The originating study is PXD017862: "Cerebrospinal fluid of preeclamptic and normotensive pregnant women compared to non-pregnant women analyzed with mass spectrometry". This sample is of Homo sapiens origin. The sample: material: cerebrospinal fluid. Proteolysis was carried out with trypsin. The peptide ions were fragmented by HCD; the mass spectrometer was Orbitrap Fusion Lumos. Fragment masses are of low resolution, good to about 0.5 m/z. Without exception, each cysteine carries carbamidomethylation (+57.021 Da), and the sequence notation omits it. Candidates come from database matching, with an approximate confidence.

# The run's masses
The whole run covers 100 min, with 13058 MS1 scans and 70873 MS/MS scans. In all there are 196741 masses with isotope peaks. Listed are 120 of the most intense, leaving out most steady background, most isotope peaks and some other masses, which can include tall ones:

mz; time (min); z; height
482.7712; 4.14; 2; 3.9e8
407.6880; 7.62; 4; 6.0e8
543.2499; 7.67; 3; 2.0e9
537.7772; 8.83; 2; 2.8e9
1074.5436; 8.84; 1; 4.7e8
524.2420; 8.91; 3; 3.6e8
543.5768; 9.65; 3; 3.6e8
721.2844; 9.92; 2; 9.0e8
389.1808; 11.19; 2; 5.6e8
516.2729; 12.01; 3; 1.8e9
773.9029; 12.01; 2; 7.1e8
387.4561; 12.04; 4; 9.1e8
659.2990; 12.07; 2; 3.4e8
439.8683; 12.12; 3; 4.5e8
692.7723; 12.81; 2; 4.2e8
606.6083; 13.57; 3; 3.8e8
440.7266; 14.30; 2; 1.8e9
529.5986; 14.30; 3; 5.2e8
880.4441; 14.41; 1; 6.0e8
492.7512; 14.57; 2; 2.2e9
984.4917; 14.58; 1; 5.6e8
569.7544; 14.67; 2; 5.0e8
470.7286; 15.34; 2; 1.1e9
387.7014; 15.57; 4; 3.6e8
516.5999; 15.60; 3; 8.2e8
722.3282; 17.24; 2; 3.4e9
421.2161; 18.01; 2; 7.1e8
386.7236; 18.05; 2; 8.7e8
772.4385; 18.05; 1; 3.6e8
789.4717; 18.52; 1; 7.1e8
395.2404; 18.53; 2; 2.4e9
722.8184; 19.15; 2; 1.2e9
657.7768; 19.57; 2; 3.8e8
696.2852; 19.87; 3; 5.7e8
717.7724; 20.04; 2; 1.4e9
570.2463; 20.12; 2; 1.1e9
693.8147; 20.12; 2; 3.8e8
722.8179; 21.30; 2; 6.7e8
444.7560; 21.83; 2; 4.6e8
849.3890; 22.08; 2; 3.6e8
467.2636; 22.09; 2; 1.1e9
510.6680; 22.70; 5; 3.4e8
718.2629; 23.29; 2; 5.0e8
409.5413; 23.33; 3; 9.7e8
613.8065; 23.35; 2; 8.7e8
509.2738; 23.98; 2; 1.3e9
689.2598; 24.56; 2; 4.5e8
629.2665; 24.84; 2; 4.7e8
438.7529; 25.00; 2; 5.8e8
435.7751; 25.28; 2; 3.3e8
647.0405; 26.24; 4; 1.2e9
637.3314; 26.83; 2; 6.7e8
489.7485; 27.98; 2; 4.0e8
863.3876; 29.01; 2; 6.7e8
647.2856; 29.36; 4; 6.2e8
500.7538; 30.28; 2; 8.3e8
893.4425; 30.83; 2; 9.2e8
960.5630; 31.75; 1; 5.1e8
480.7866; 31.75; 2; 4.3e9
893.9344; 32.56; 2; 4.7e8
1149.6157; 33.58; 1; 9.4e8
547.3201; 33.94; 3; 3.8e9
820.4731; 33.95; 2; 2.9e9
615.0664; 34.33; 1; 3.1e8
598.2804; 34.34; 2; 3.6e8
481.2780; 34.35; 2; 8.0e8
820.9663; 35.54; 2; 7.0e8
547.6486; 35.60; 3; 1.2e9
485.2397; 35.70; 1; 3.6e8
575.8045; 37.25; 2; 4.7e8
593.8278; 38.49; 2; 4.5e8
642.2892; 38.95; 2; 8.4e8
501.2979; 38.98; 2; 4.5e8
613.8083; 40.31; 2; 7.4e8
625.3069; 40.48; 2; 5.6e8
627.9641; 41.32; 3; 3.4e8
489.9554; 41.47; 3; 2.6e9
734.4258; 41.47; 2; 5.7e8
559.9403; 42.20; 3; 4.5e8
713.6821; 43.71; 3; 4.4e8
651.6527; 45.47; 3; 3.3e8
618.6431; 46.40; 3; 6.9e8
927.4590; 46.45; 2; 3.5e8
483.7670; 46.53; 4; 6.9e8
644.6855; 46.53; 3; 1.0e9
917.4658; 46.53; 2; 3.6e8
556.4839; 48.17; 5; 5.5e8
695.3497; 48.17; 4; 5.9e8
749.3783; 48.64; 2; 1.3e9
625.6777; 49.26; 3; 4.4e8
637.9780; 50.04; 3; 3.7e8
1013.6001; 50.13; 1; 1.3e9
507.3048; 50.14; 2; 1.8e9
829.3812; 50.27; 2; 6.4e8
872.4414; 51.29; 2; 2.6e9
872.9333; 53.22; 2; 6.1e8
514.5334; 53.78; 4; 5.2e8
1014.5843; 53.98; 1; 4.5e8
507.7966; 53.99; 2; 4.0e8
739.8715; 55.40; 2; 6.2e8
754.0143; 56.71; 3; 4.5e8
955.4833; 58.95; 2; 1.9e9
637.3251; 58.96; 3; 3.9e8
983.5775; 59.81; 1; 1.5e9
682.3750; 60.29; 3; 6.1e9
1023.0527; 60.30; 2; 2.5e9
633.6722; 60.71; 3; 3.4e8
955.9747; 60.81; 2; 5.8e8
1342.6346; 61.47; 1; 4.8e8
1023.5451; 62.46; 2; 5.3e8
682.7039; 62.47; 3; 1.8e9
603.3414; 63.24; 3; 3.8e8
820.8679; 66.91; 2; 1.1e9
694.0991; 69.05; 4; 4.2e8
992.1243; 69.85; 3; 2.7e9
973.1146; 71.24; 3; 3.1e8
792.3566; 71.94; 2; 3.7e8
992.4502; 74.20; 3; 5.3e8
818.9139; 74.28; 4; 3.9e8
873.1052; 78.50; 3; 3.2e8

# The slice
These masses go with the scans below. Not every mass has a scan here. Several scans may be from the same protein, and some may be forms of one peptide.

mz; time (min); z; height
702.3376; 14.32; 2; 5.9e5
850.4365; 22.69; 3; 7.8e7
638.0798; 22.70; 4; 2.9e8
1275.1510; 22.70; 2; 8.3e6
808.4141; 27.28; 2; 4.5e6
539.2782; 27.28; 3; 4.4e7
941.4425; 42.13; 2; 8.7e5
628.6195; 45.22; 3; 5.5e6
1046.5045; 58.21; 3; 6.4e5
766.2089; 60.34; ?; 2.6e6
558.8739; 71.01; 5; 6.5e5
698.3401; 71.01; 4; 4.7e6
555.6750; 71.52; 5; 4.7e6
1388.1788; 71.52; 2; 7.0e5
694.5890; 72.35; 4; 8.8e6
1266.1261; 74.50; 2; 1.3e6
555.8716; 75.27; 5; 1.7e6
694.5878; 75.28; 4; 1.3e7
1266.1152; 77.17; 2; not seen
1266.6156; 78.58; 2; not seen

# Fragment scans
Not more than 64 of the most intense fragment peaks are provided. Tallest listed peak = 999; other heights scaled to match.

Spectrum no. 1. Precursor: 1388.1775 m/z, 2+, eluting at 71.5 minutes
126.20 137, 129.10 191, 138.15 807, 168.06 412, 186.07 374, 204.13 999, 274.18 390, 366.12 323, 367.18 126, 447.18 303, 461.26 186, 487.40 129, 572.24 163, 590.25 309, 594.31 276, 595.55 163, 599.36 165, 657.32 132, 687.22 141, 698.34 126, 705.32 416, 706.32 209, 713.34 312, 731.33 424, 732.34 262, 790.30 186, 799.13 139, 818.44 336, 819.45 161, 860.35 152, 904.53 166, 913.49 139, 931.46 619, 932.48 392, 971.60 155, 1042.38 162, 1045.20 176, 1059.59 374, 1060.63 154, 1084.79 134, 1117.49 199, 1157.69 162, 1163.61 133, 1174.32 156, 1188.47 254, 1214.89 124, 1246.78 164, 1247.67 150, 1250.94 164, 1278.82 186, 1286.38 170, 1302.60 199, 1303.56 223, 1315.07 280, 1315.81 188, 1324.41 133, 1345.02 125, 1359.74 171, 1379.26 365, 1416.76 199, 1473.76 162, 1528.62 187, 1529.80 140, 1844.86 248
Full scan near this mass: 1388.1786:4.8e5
Likeliest peptide: SMGGKEDLIWELLNQ(+0.98)AQEHFGKDK via the M+1 peak (uncertain, 60%); SMGGKEDLIWELLN(+0.98)Q(+0.98)AQEHFGKDK (outside chance, 20%); SMGGKEDLIWELLNQAQ(+0.98)EHFGKDK via the M+1 peak (outside chance, 5%); something unlisted (outside chance, 15%)
Fragment matches for the first candidate: 447.18 -> y4 | 594.31 -> y5 | 731.33 -> y6 | 860.35 -> y7 | 1059.59 -> y9 | 1188.47 -> y10 | 1302.60 -> y11 | 1157.69 -> y19++ | 1278.82 -> y22++ | 461.26 -> b5 | 590.25 -> b6 | 705.32 -> b7 | 818.44 -> b8 | 931.46 -> b9 | 1117.49 -> b10 | 1359.74 -> b12 | 129.10 -> y1-H2O | 713.34 -> y6-H2O | 572.24 -> b6-H2O | 687.22 -> b7-H2O | 790.30 -> a8 | 913.49 -> b9-H2O or y15-H2O++ | 706.32 -> b7 iso1 | 732.34 -> y6 iso1 | 819.45 -> b8 iso1 | 932.48 -> b9 iso1 | 1060.63 -> y9 iso1

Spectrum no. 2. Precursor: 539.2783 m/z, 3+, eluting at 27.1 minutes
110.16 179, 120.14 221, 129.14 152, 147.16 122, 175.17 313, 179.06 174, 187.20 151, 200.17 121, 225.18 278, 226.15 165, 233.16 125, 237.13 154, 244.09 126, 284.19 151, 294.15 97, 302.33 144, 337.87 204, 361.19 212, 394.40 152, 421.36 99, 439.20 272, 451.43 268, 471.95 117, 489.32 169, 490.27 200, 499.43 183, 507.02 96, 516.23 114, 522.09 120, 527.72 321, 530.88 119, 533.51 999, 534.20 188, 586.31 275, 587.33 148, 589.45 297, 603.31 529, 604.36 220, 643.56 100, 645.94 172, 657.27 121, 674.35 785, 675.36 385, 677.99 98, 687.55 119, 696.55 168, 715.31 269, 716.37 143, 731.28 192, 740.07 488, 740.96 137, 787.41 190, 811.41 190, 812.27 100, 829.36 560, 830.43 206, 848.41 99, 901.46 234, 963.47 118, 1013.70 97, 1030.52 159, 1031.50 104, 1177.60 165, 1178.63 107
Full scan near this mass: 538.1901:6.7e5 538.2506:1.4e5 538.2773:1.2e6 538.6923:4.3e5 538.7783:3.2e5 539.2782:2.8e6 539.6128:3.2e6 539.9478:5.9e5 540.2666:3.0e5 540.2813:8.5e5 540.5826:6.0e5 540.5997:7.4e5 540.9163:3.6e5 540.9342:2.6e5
Likeliest peptide: HSTIFENLANKADR (secure, 99%)
Fragment matches: 175.17 -> y1 | 361.19 -> y3 | 489.32 -> y4 | 603.31 -> y5 | 302.33 -> y5++ | 674.35 -> y6 | 337.87 -> y6++ | 787.41 -> y7 | 394.40 -> y7++ | 901.46 -> y8 | 451.43 -> y8++ | 1030.52 -> y9 | 516.23 -> y9++ | 1177.60 -> y10 | 589.45 -> y10++ | 645.94 -> y11++ | 696.55 -> y12++ | 740.07 -> y13++ | 225.18 -> b2 | 439.20 -> b4 | 586.31 -> b5 | 715.31 -> b6 | 829.36 -> b7 | 471.95 -> b8++ | 811.41 -> b7-H2O | 533.51 -> prec-H2O+++ | 110.16 -> immonium H | 120.14 -> immonium F | 604.36 -> y5 iso1 | 675.36 -> y6 iso1 | 716.37 -> b6 iso1 | 812.27 -> b7-H2O iso1 | 830.43 -> b7 iso1 | 1031.50 -> y9 iso1 | 1178.63 -> y10 iso1

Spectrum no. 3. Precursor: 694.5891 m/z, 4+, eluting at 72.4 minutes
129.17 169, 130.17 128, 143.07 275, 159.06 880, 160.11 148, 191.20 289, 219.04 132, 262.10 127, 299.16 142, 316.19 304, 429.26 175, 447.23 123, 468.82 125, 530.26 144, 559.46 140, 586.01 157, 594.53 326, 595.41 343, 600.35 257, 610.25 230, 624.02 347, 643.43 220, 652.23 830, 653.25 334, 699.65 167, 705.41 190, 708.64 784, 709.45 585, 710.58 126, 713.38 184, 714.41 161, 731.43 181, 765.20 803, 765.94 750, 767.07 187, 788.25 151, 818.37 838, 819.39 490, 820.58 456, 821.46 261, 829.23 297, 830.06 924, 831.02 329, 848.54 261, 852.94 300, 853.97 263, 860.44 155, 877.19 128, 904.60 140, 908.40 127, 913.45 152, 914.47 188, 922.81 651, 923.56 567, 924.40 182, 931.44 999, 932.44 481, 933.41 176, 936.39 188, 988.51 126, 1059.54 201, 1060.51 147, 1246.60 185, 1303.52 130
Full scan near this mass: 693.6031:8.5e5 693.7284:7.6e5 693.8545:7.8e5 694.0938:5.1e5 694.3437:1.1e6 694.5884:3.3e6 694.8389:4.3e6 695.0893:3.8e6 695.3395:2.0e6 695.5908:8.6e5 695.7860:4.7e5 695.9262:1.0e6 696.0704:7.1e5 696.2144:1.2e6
Likeliest peptide: SMGGKEDLIWELLN(+0.98)Q(+0.98)AQEHFGKDK (favoured, 70%); SMGGKEDLIWELLNQ(+0.98)AQ(+0.98)EHFGKDK (outside chance, 20%)
Positional isomers that this scan does not fully resolve.
Fragment matches for the first candidate: 262.10 -> y2 | 447.23 -> y4 | 594.53 -> y5 | 731.43 -> y6 | 860.44 -> y7 | 988.51 -> y8 | 1059.54 -> y9 | 530.26 -> y9++ | 1303.52 -> y11 | 652.23 -> y11++ | 708.64 -> y12++ | 765.20 -> y13++ | 830.06 -> y14++ | 922.81 -> y15++ | 219.04 -> b2 | 705.41 -> b7 | 818.37 -> b8 | 931.44 -> b9 | 559.46 -> b10++ | 1246.60 -> b11 | 624.02 -> b11++ | 877.19 -> b23+++ | 129.17 -> y1-H2O | 429.26 -> y4-H2O | 713.38 -> y6-H2O | 913.45 -> b9-H2O | 191.20 -> a2 | 159.06 -> immonium W | 819.39 -> b8 iso1 | 932.44 -> b9 iso1 | 1060.51 -> y9 iso1

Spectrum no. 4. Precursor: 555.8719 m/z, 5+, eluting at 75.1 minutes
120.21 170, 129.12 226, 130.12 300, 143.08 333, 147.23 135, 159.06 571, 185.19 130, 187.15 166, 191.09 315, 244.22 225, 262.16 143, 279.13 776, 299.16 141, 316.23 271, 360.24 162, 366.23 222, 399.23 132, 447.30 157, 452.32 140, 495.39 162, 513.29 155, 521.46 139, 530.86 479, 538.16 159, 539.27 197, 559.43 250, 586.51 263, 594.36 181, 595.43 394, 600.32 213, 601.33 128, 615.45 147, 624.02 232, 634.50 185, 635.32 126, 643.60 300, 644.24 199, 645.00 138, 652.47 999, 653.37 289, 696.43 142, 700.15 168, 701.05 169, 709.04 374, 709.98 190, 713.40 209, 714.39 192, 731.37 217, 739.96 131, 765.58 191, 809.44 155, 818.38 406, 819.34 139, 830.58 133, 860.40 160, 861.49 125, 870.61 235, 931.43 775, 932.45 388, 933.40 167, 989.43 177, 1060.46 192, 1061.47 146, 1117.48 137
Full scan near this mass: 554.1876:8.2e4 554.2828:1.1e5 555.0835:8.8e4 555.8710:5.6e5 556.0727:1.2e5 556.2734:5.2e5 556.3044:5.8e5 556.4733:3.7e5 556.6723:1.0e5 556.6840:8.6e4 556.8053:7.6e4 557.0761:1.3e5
Likeliest peptide: SMGGKEDLIWELLNQ(+0.98)AQ(+0.98)EHFGKDK (favoured, 80%); SMGGKEDLIWELLN(+0.98)QAQ(+0.98)EHFGKDK (outside chance, 15%)
Positional isomers that this scan does not fully resolve.
Fragment matches for the first candidate: 147.23 -> y1 | 262.16 -> y2 | 447.30 -> y4 | 594.36 -> y5 | 731.37 -> y6 | 366.23 -> y6++ | 860.40 -> y7 | 989.43 -> y8 | 495.39 -> y8++ | 1060.46 -> y9 | 530.86 -> y9++ | 595.43 -> y10++ | 652.47 -> y11++ | 709.04 -> y12++ | 765.58 -> y13++ | 818.38 -> b8 | 931.43 -> b9 | 1117.48 -> b10 | 559.43 -> b10++ | 624.02 -> b11++ | 129.12 -> y1-H2O | 244.22 -> y2-H2O | 713.40 -> y6-H2O | 191.09 -> a2 | 120.21 -> immonium F | 159.06 -> immonium W | 819.34 -> b8 iso1 | 932.45 -> b9 iso1 | 1061.47 -> y9 iso1

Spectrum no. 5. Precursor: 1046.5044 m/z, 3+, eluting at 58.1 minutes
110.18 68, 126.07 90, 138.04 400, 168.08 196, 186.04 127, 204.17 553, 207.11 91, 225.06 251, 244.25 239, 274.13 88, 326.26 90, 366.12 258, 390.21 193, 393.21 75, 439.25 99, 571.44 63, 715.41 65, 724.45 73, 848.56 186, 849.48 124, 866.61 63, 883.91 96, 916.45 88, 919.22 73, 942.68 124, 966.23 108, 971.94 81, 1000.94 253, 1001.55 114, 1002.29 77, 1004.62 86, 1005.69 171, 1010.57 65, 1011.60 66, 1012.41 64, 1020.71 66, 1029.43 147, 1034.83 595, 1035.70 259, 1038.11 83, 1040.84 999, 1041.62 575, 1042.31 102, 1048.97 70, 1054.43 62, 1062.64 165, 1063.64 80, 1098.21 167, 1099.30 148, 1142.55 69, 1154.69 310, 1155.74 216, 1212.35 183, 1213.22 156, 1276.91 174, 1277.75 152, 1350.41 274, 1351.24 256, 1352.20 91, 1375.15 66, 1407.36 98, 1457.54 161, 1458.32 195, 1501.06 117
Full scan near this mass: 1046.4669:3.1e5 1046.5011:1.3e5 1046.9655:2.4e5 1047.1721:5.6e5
Likeliest peptide: HSTIFENLAN(+0.98)KADRDQYELLCLDNTR (outside chance, 35%); HSTIFENLANKADRDQ(+0.98)YELLCLDNTR (outside chance, 30%); HSTIFEN(+0.98)LANKADRDQYELLCLDNTR (outside chance, 25%)
Positional isomers that this scan does not fully resolve.
Fragment matches for the first candidate: 390.21 -> y3 | 1004.62 -> y8 | 1005.69 -> y16++ | 1154.69 -> y19++ | 1212.35 -> y20++ | 1276.91 -> y21++ | 1350.41 -> y22++ | 1457.54 -> y24++ | 971.94 -> y24+++ | 1501.06 -> y25++ | 1000.94 -> y25+++ | 225.06 -> b2 | 326.26 -> b3 | 439.25 -> b4 | 715.41 -> b6 | 942.68 -> b8 | 207.11 -> b2-H2O | 848.56 -> y13++ or b15-H2O++ | 1040.84 -> prec-H2O+++

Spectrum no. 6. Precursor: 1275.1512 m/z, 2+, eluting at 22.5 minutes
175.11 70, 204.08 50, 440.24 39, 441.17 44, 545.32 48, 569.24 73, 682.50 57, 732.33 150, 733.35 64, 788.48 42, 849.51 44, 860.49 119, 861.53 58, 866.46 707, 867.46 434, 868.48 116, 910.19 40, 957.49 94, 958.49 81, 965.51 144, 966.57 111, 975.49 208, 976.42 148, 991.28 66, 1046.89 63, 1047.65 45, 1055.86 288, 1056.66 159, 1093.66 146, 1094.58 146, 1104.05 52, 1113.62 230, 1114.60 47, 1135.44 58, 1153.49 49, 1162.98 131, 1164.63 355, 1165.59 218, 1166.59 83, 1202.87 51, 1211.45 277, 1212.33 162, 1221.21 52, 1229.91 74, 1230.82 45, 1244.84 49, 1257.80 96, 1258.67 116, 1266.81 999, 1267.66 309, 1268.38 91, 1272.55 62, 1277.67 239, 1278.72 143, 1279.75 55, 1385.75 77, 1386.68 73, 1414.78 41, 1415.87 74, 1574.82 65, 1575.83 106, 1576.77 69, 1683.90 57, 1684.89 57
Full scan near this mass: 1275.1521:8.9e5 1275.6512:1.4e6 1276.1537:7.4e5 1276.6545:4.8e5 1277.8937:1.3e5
Likeliest peptide: KPVDEYKDCHLAQVPSHTVVAR (secure, 99%)
Fragment matches: 175.11 -> y1 | 545.32 -> y5 | 682.50 -> y6 | 866.46 -> y8 | 965.51 -> y9 | 1093.66 -> y10 | 1164.63 -> y11 | 1277.67 -> y12 | 1414.78 -> y13 | 1574.82 -> y14 | 991.28 -> y17++ | 1055.86 -> y18++ | 1162.98 -> y20++ | 1211.45 -> y21++ | 440.24 -> b4 | 569.24 -> b5 | 732.33 -> b6 | 860.49 -> b7 | 975.49 -> b8 | 1135.44 -> b9 | 1272.55 -> b10 | 1385.75 -> b11 | 1683.90 -> b14 | 849.51 -> y8-NH3 | 1104.05 -> y19-H2O++ | 957.49 -> b8-H2O | 733.35 -> b6 iso1 | 861.53 -> b7 iso1 | 867.46 -> y8 iso1 | 966.57 -> y9 iso1 | 976.42 -> b8 iso1 | 1165.59 -> y11 iso1 | 1278.72 -> y12 iso1 | 1386.68 -> b11 iso1 | 1684.89 -> b14 iso1

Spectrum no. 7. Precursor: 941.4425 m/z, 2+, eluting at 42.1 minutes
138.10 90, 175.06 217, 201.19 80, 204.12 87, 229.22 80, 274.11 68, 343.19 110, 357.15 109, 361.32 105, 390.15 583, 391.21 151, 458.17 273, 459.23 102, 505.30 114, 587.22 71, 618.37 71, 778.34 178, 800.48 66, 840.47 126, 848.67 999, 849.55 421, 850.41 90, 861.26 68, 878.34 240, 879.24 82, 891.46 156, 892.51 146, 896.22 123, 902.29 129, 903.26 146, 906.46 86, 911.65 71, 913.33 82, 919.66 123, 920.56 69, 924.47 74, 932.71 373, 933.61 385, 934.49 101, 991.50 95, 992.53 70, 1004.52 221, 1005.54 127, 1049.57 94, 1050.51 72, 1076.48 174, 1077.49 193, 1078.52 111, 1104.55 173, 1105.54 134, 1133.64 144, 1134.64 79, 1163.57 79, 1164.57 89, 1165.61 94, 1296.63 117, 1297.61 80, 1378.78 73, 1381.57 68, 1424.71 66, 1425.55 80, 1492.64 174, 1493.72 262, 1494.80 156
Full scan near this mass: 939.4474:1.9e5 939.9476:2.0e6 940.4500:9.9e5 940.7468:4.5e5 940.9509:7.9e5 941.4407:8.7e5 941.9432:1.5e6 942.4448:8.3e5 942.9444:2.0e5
Likeliest peptide: ADRDQYELLCLDNTR (secure, 99%)
Fragment matches: 175.06 -> y1 | 390.15 -> y3 | 505.30 -> y4 | 618.37 -> y5 | 778.34 -> y6 | 891.46 -> y7 | 1004.52 -> y8 | 1133.64 -> y9 | 1296.63 -> y10 | 1424.71 -> y11 | 848.67 -> y13++ | 343.19 -> b3 | 458.17 -> b4 | 878.34 -> b7 | 991.50 -> b8 | 1104.55 -> b9 | 1492.64 -> b12 | 861.26 -> b7-NH3 | 1076.48 -> a9 | 932.71 -> prec-H2O++ | 391.21 -> y3 iso1 | 459.23 -> b4 iso1 | 879.24 -> b7 iso1 | 992.53 -> b8 iso1 | 1005.54 -> y8 iso1 | 1105.54 -> b9 iso1 | 1134.64 -> y9 iso1 | 1297.61 -> y10 iso1

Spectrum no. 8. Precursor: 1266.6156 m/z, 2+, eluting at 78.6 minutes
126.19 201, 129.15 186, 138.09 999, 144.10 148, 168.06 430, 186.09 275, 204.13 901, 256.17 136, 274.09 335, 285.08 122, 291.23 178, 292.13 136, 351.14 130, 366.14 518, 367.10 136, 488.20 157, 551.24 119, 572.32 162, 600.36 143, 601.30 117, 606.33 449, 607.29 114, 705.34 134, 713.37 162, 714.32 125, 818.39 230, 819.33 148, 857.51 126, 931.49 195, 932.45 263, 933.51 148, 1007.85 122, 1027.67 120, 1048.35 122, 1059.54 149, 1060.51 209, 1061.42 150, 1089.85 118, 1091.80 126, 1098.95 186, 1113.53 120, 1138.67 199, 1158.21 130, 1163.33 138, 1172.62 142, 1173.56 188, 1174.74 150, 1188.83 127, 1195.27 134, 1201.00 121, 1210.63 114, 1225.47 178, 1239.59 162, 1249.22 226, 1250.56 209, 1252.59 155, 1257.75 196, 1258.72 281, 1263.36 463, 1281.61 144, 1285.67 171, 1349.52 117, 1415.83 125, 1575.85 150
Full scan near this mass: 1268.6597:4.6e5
Likeliest peptide: SMGGKEDLIWELLNQAQ(+0.98)EHFGK via the M+1 peak (uncertain, 40%); SMGGKEDLIWELLNQ(+0.98)AQEHFGK via the M+1 peak (outside chance, 35%); something unlisted (outside chance, 25%)
Fragment matches for the first candidate: 204.13 -> y2 | 351.14 -> y3 | 488.20 -> y4 | 1059.54 -> y9 | 1172.62 -> y10 | 1285.67 -> y11 | 857.51 -> y14++ | 705.34 -> b7 | 818.39 -> b8 | 931.49 -> b9 | 129.15 -> y1-H2O | 186.09 -> y2-H2O | 600.36 -> y5-NH3 | 572.32 -> b6-H2O | 819.33 -> b8 iso1

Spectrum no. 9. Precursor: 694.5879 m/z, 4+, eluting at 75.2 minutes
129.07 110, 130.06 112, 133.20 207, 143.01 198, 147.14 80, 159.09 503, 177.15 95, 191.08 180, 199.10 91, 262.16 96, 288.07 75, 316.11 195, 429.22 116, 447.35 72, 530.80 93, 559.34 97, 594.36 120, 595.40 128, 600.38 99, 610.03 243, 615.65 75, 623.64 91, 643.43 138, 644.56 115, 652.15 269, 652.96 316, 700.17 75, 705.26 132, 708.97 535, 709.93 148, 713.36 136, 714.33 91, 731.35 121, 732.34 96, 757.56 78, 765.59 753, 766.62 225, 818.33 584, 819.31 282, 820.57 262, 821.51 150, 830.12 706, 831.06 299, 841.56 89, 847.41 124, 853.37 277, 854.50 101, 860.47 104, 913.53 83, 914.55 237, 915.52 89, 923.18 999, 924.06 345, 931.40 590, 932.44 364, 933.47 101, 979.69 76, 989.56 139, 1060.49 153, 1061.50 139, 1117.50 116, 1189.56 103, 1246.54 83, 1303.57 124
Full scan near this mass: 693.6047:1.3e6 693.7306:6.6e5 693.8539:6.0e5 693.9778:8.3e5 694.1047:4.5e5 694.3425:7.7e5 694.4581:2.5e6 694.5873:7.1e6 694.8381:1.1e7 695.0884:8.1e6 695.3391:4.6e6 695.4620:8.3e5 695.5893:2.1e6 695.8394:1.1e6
Likeliest peptide: SMGGKEDLIWELLNQ(+0.98)AQ(+0.98)EHFGKDK (probable, 95%)
Fragment matches: 147.14 -> y1 | 262.16 -> y2 | 447.35 -> y4 | 594.36 -> y5 | 731.35 -> y6 | 860.47 -> y7 | 989.56 -> y8 | 1060.49 -> y9 | 530.80 -> y9++ | 1189.56 -> y10 | 595.40 -> y10++ | 1303.57 -> y11 | 708.97 -> y12++ | 765.59 -> y13++ | 830.12 -> y14++ | 923.18 -> y15++ | 615.65 -> y15+++ | 979.69 -> y16++ | 853.37 -> y22+++ | 705.26 -> b7 | 818.33 -> b8 | 931.40 -> b9 | 1117.50 -> b10 | 559.34 -> b10++ | 1246.54 -> b11 | 129.07 -> y1-H2O | 130.06 -> y1-NH3 | 429.22 -> y4-H2O | 713.36 -> y6-H2O | 191.08 -> a2 | 159.09 -> immonium W | 819.31 -> b8 iso1 | 932.44 -> b9 iso1

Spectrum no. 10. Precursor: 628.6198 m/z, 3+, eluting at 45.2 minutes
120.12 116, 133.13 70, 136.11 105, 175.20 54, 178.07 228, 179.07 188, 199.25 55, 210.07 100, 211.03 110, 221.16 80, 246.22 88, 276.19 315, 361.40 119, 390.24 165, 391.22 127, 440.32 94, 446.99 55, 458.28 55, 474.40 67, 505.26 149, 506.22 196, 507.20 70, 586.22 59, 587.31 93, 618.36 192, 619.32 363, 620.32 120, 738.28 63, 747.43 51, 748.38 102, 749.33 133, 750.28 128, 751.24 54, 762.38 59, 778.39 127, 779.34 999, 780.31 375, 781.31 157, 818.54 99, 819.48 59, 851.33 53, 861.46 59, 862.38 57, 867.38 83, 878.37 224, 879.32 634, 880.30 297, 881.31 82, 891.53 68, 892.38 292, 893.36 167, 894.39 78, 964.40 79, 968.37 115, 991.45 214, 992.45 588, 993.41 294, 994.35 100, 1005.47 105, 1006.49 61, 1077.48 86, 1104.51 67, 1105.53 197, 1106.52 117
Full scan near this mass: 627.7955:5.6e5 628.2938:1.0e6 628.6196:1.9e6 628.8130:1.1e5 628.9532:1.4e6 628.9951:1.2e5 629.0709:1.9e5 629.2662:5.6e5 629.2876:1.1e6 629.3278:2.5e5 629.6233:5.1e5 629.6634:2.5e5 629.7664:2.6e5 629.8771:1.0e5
Likeliest peptide: ADRDQ(+0.98)YELLCLDN(+0.98)TR (probable, 95%)
Fragment matches: 175.20 -> y1 | 276.19 -> y2 | 391.22 -> y3 | 506.22 -> y4 | 619.32 -> y5 | 779.34 -> y6 | 390.24 -> y6++ | 892.38 -> y7 | 446.99 -> y7++ | 1005.47 -> y8 | 458.28 -> b4 | 587.31 -> b5 | 879.32 -> b7 | 440.32 -> b7++ | 992.45 -> b8 | 1105.53 -> b9 | 747.43 -> b12++ | 136.11 -> immonium Y | 507.20 -> y4 iso1 | 620.32 -> y5 iso1 | 780.31 -> y6 iso1 | 880.30 -> b7 iso1 | 893.36 -> y7 iso1 | 993.41 -> b8 iso1 | 1006.49 -> y8 iso1 | 1106.52 -> b9 iso1

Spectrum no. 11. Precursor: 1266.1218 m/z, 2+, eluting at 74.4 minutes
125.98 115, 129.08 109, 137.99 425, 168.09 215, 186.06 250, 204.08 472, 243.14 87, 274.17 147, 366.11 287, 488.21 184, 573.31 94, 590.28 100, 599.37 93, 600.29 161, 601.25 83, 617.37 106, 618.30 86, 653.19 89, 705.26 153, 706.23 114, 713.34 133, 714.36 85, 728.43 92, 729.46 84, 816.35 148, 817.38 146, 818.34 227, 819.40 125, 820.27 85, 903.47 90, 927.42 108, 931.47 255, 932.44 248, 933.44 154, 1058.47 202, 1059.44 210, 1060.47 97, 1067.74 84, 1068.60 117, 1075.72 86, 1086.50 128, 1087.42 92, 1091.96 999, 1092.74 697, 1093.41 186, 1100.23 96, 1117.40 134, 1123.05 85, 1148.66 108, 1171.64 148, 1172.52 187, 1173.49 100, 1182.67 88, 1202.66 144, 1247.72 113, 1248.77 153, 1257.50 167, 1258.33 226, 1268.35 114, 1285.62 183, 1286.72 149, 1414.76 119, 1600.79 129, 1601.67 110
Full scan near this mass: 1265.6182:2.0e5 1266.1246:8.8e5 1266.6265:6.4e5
Likeliest peptide: SMGGKEDLIWELLNQAQ(+0.98)EHFGK (uncertain, 40%); SMGGKEDLIWELLNQ(+0.98)AQEHFGK (outside chance, 35%); SMGGKEDLIWELLN(+0.98)QAQEHFGK (outside chance, 20%)
Positional isomers that this scan does not fully resolve.
Fragment matches for the first candidate: 204.08 -> y2 | 488.21 -> y4 | 617.37 -> y5 | 817.38 -> y7 | 1059.44 -> y9 | 1172.52 -> y10 | 1285.62 -> y11 | 1414.76 -> y12 | 1600.79 -> y13 | 1100.23 -> y18++ | 590.28 -> b6 | 705.26 -> b7 | 818.34 -> b8 | 931.47 -> b9 | 1117.40 -> b10 | 129.08 -> y1-H2O | 186.06 -> y2-H2O | 600.29 -> y5-NH3 | 927.42 -> y8-H2O | 573.31 -> b6-NH3 | 903.47 -> a9 | 601.25 -> y5-NH3 iso1 | 819.40 -> b8 iso1 | 1060.47 -> y9 iso1 | 1173.49 -> y10 iso1 | 1286.72 -> y11 iso1 | 1601.67 -> y13 iso1

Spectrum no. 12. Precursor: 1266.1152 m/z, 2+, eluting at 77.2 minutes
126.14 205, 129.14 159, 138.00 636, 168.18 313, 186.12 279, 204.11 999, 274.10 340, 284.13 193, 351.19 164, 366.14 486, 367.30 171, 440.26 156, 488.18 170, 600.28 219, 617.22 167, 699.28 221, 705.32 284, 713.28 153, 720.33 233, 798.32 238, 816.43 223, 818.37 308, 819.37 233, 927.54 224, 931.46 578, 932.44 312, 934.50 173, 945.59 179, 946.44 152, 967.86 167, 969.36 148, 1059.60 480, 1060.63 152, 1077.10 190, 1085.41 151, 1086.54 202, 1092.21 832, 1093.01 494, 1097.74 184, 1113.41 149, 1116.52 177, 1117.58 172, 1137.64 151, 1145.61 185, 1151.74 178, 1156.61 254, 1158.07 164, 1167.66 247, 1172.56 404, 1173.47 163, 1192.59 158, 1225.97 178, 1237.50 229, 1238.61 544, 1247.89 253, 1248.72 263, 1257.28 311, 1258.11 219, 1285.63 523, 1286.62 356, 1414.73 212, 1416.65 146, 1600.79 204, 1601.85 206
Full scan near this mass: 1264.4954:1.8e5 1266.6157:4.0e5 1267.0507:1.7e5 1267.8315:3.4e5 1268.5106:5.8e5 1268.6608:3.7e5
Relative to scan 9, this peptide measures about 244.11 Da lighter. Recurring here: scan 9's b7, b8, b9 and b10. Shifted by that mass: that scan's y9 to 816.43 (y7 here), y10 to 945.59 (y8 here), y11 to 1059.60 (y9 here).
Likeliest peptide: SMGGKEDLIWELLNQ(+0.98)AQEHFGK (probable, 85%); SMGGKEDLIWELLN(+0.98)QAQEHFGK (outside chance, 10%)
Positional isomers that this scan does not fully resolve.
Fragment matches for the first candidate: 204.11 -> y2 | 351.19 -> y3 | 488.18 -> y4 | 617.22 -> y5 | 816.43 -> y7 | 945.59 -> y8 | 1059.60 -> y9 | 1172.56 -> y10 | 1285.63 -> y11 | 1414.73 -> y12 | 1600.79 -> y13 | 705.32 -> b7 | 818.37 -> b8 | 931.46 -> b9 | 1117.58 -> b10 | 129.14 -> y1-H2O | 186.12 -> y2-H2O | 600.28 -> y5-NH3 | 798.32 -> y7-H2O | 1257.28 -> prec-H2O++ | 932.44 -> b9 iso1 | 1060.63 -> y9 iso1 | 1173.47 -> y10 iso1 | 1286.62 -> y11 iso1 | 1601.85 -> y13 iso1

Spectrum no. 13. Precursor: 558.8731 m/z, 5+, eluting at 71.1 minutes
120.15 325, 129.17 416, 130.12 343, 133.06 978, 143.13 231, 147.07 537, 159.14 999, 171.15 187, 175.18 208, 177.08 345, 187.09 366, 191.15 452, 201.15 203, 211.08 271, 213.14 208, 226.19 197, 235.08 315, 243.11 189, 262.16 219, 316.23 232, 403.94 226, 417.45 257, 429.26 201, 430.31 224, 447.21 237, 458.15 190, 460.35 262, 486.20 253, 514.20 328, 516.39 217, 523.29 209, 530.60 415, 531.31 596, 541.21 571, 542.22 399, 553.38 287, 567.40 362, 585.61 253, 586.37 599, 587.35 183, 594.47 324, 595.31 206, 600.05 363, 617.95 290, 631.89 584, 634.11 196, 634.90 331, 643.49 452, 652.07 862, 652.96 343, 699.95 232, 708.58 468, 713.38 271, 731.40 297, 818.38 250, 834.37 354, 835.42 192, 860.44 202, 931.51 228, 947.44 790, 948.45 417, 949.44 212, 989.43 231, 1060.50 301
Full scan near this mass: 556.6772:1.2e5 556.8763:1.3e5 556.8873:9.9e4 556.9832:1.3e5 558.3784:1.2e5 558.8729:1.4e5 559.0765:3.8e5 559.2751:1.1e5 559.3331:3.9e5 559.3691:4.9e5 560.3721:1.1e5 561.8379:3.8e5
Compared with scan 9, the neutral mass is about 15.01 Da heavier. Shared peaks include scan 9's y2, y4, y5, y6, y7, y8, y9 and y12++.
Likeliest peptide: SM(+15.99)GGKEDLIWELLNQAQ(+0.98)EHFGKDK (probable, 95%)
Fragment matches: 147.07 -> y1 | 262.16 -> y2 | 447.21 -> y4 | 594.47 -> y5 | 731.40 -> y6 | 860.44 -> y7 | 989.43 -> y8 | 1060.50 -> y9 | 708.58 -> y12++ | 553.38 -> y14+++ | 235.08 -> b2 | 834.37 -> b8 | 947.44 -> b9 | 567.40 -> b10++ | 631.89 -> b11++ | 129.17 -> y1-H2O | 429.26 -> y4-H2O | 430.31 -> y4-NH3 | 713.38 -> y6-H2O | 120.15 -> immonium F | 159.14 -> immonium W | 835.42 -> b8 iso1 | 948.45 -> b9 iso1

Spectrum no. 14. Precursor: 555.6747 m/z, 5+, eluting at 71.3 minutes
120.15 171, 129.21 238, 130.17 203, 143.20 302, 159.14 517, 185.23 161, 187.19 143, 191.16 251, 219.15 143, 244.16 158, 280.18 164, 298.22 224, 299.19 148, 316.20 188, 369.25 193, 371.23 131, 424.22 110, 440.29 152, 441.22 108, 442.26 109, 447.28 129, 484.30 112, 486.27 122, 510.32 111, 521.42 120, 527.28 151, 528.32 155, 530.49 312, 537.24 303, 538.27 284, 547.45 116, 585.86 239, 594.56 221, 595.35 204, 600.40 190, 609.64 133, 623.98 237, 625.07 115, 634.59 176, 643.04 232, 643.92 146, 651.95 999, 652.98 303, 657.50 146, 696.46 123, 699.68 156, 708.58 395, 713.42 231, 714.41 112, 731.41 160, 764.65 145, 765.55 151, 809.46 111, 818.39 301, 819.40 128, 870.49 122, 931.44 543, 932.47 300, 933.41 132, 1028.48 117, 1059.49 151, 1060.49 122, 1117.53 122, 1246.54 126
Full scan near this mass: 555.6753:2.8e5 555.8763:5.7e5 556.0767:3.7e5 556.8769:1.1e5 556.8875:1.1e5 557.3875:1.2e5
Likeliest peptide: SMGGKEDLIWELLNQ(+0.98)AQEHFGKDK (outside chance, 35%); SMGGKEDLIWELLNQAQ(+0.98)EHFGKDK (outside chance, 30%); SMGGKEDLIWELLN(+0.98)QAQEHFGKDK (outside chance, 20%)
Positional isomers that this scan does not fully resolve.
Fragment matches for the first candidate: 447.28 -> y4 | 731.41 -> y6 | 1059.49 -> y9 | 530.49 -> y9++ | 651.95 -> y11++ | 708.58 -> y12++ | 219.15 -> b2 | 818.39 -> b8 | 931.44 -> b9 | 1117.53 -> b10 | 1246.54 -> b11 | 623.98 -> b11++ | 129.21 -> y1-H2O | 244.16 -> y2-H2O | 713.42 -> y6-H2O | 191.16 -> a2 | 120.15 -> immonium F | 159.14 -> immonium W | 714.41 -> y6-H2O iso1 | 819.40 -> b8 iso1 | 932.47 -> b9 iso1 | 1060.49 -> y9 iso1

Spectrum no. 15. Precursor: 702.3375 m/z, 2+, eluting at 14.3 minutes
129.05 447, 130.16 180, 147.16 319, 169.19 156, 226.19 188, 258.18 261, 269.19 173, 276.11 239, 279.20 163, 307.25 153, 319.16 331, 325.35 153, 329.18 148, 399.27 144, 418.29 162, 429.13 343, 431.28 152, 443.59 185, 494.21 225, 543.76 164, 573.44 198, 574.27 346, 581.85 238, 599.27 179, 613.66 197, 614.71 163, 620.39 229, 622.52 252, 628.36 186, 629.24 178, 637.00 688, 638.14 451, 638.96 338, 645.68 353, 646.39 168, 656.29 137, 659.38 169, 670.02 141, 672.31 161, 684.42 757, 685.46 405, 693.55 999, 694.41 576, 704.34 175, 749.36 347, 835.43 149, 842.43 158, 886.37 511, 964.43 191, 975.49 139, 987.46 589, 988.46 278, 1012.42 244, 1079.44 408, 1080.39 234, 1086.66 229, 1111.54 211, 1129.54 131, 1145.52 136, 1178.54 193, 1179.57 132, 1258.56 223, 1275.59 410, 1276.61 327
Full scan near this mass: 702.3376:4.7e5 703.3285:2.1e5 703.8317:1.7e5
Relative to scan 6, the neutral mass is about 1145.63 Da lighter. The peaks in common include that scan's b8. Moved by the same mass, divided by the ion's charge: scan 6's y13 to 269.19 (y2 here), y14 to 429.13 (y3 here), y17++ to 418.29 (y6++ here).
Likeliest peptide: KPVDEYKDCHL (secure, 99%)
Fragment matches: 269.19 -> y2 | 429.13 -> y3 | 672.31 -> y5 | 835.43 -> y6 | 418.29 -> y6++ | 964.43 -> y7 | 1079.44 -> y8 | 1178.54 -> y9 | 1275.59 -> y10 | 226.19 -> b2 | 325.35 -> b3 | 975.49 -> b8 | 637.00 -> b10++ | 1258.56 -> y10-NH3 | 307.25 -> b3-H2O | 842.43 -> b7-H2O | 693.55 -> prec-H2O++ | 1080.39 -> y8 iso1 | 1179.57 -> y9 iso1 | 1276.61 -> y10 iso1

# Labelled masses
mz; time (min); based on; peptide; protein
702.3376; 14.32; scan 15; KPVDEYKDCHL; TF
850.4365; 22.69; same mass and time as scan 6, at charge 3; KPVDEYKDCHLAQVPSHTVVAR; TF
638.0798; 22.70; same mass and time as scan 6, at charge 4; KPVDEYKDCHLAQVPSHTVVAR; TF
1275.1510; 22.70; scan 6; KPVDEYKDCHLAQVPSHTVVAR; TF
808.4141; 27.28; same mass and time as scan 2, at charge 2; HSTIFENLANKADR; TF
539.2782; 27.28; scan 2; HSTIFENLANKADR; TF
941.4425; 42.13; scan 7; ADRDQYELLCLDNTR; TF
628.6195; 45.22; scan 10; ADRDQ(+0.98)YELLCLDN(+0.98)TR; TF
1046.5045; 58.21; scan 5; HSTIFENLAN(+0.98)KADRDQYELLCLDNTR (site uncertain); TF
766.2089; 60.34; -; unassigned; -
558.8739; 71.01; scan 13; SM(+15.99)GGKEDLIWELLNQAQ(+0.98)EHFGKDK; TF
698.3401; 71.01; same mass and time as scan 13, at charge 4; SM(+15.99)GGKEDLIWELLNQAQ(+0.98)EHFGKDK; TF
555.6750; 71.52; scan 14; SMGGKEDLIWELLNQ(+0.98)AQEHFGKDK (site uncertain); TF
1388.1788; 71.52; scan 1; SMGGKEDLIWELLNQ(+0.98)AQEHFGKDK via the M+1 peak (modification uncertain); TF
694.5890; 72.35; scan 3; SMGGKEDLIWELLN(+0.98)Q(+0.98)AQEHFGKDK (site uncertain); TF
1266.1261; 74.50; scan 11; SMGGKEDLIWELLNQAQ(+0.98)EHFGK (site uncertain); TF
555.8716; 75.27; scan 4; SMGGKEDLIWELLNQ(+0.98)AQ(+0.98)EHFGKDK (site uncertain); TF
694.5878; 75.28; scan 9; SMGGKEDLIWELLNQ(+0.98)AQ(+0.98)EHFGKDK; TF
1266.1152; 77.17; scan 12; SMGGKEDLIWELLNQ(+0.98)AQEHFGK (site uncertain); TF
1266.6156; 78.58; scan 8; SMGGKEDLIWELLNQAQ(+0.98)EHFGK via the M+1 peak (only a guess); TF, if the peptide is right

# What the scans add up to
- Scans 1, 2, 3, 4, 5, 6, 7, 9, 10, 11, 12, 13, 14 and 15: 7 peptides of Serotransferrin (TF, P02787). These scans cover residues 226-297 of its 698 residues. Scan 8 may belong here too.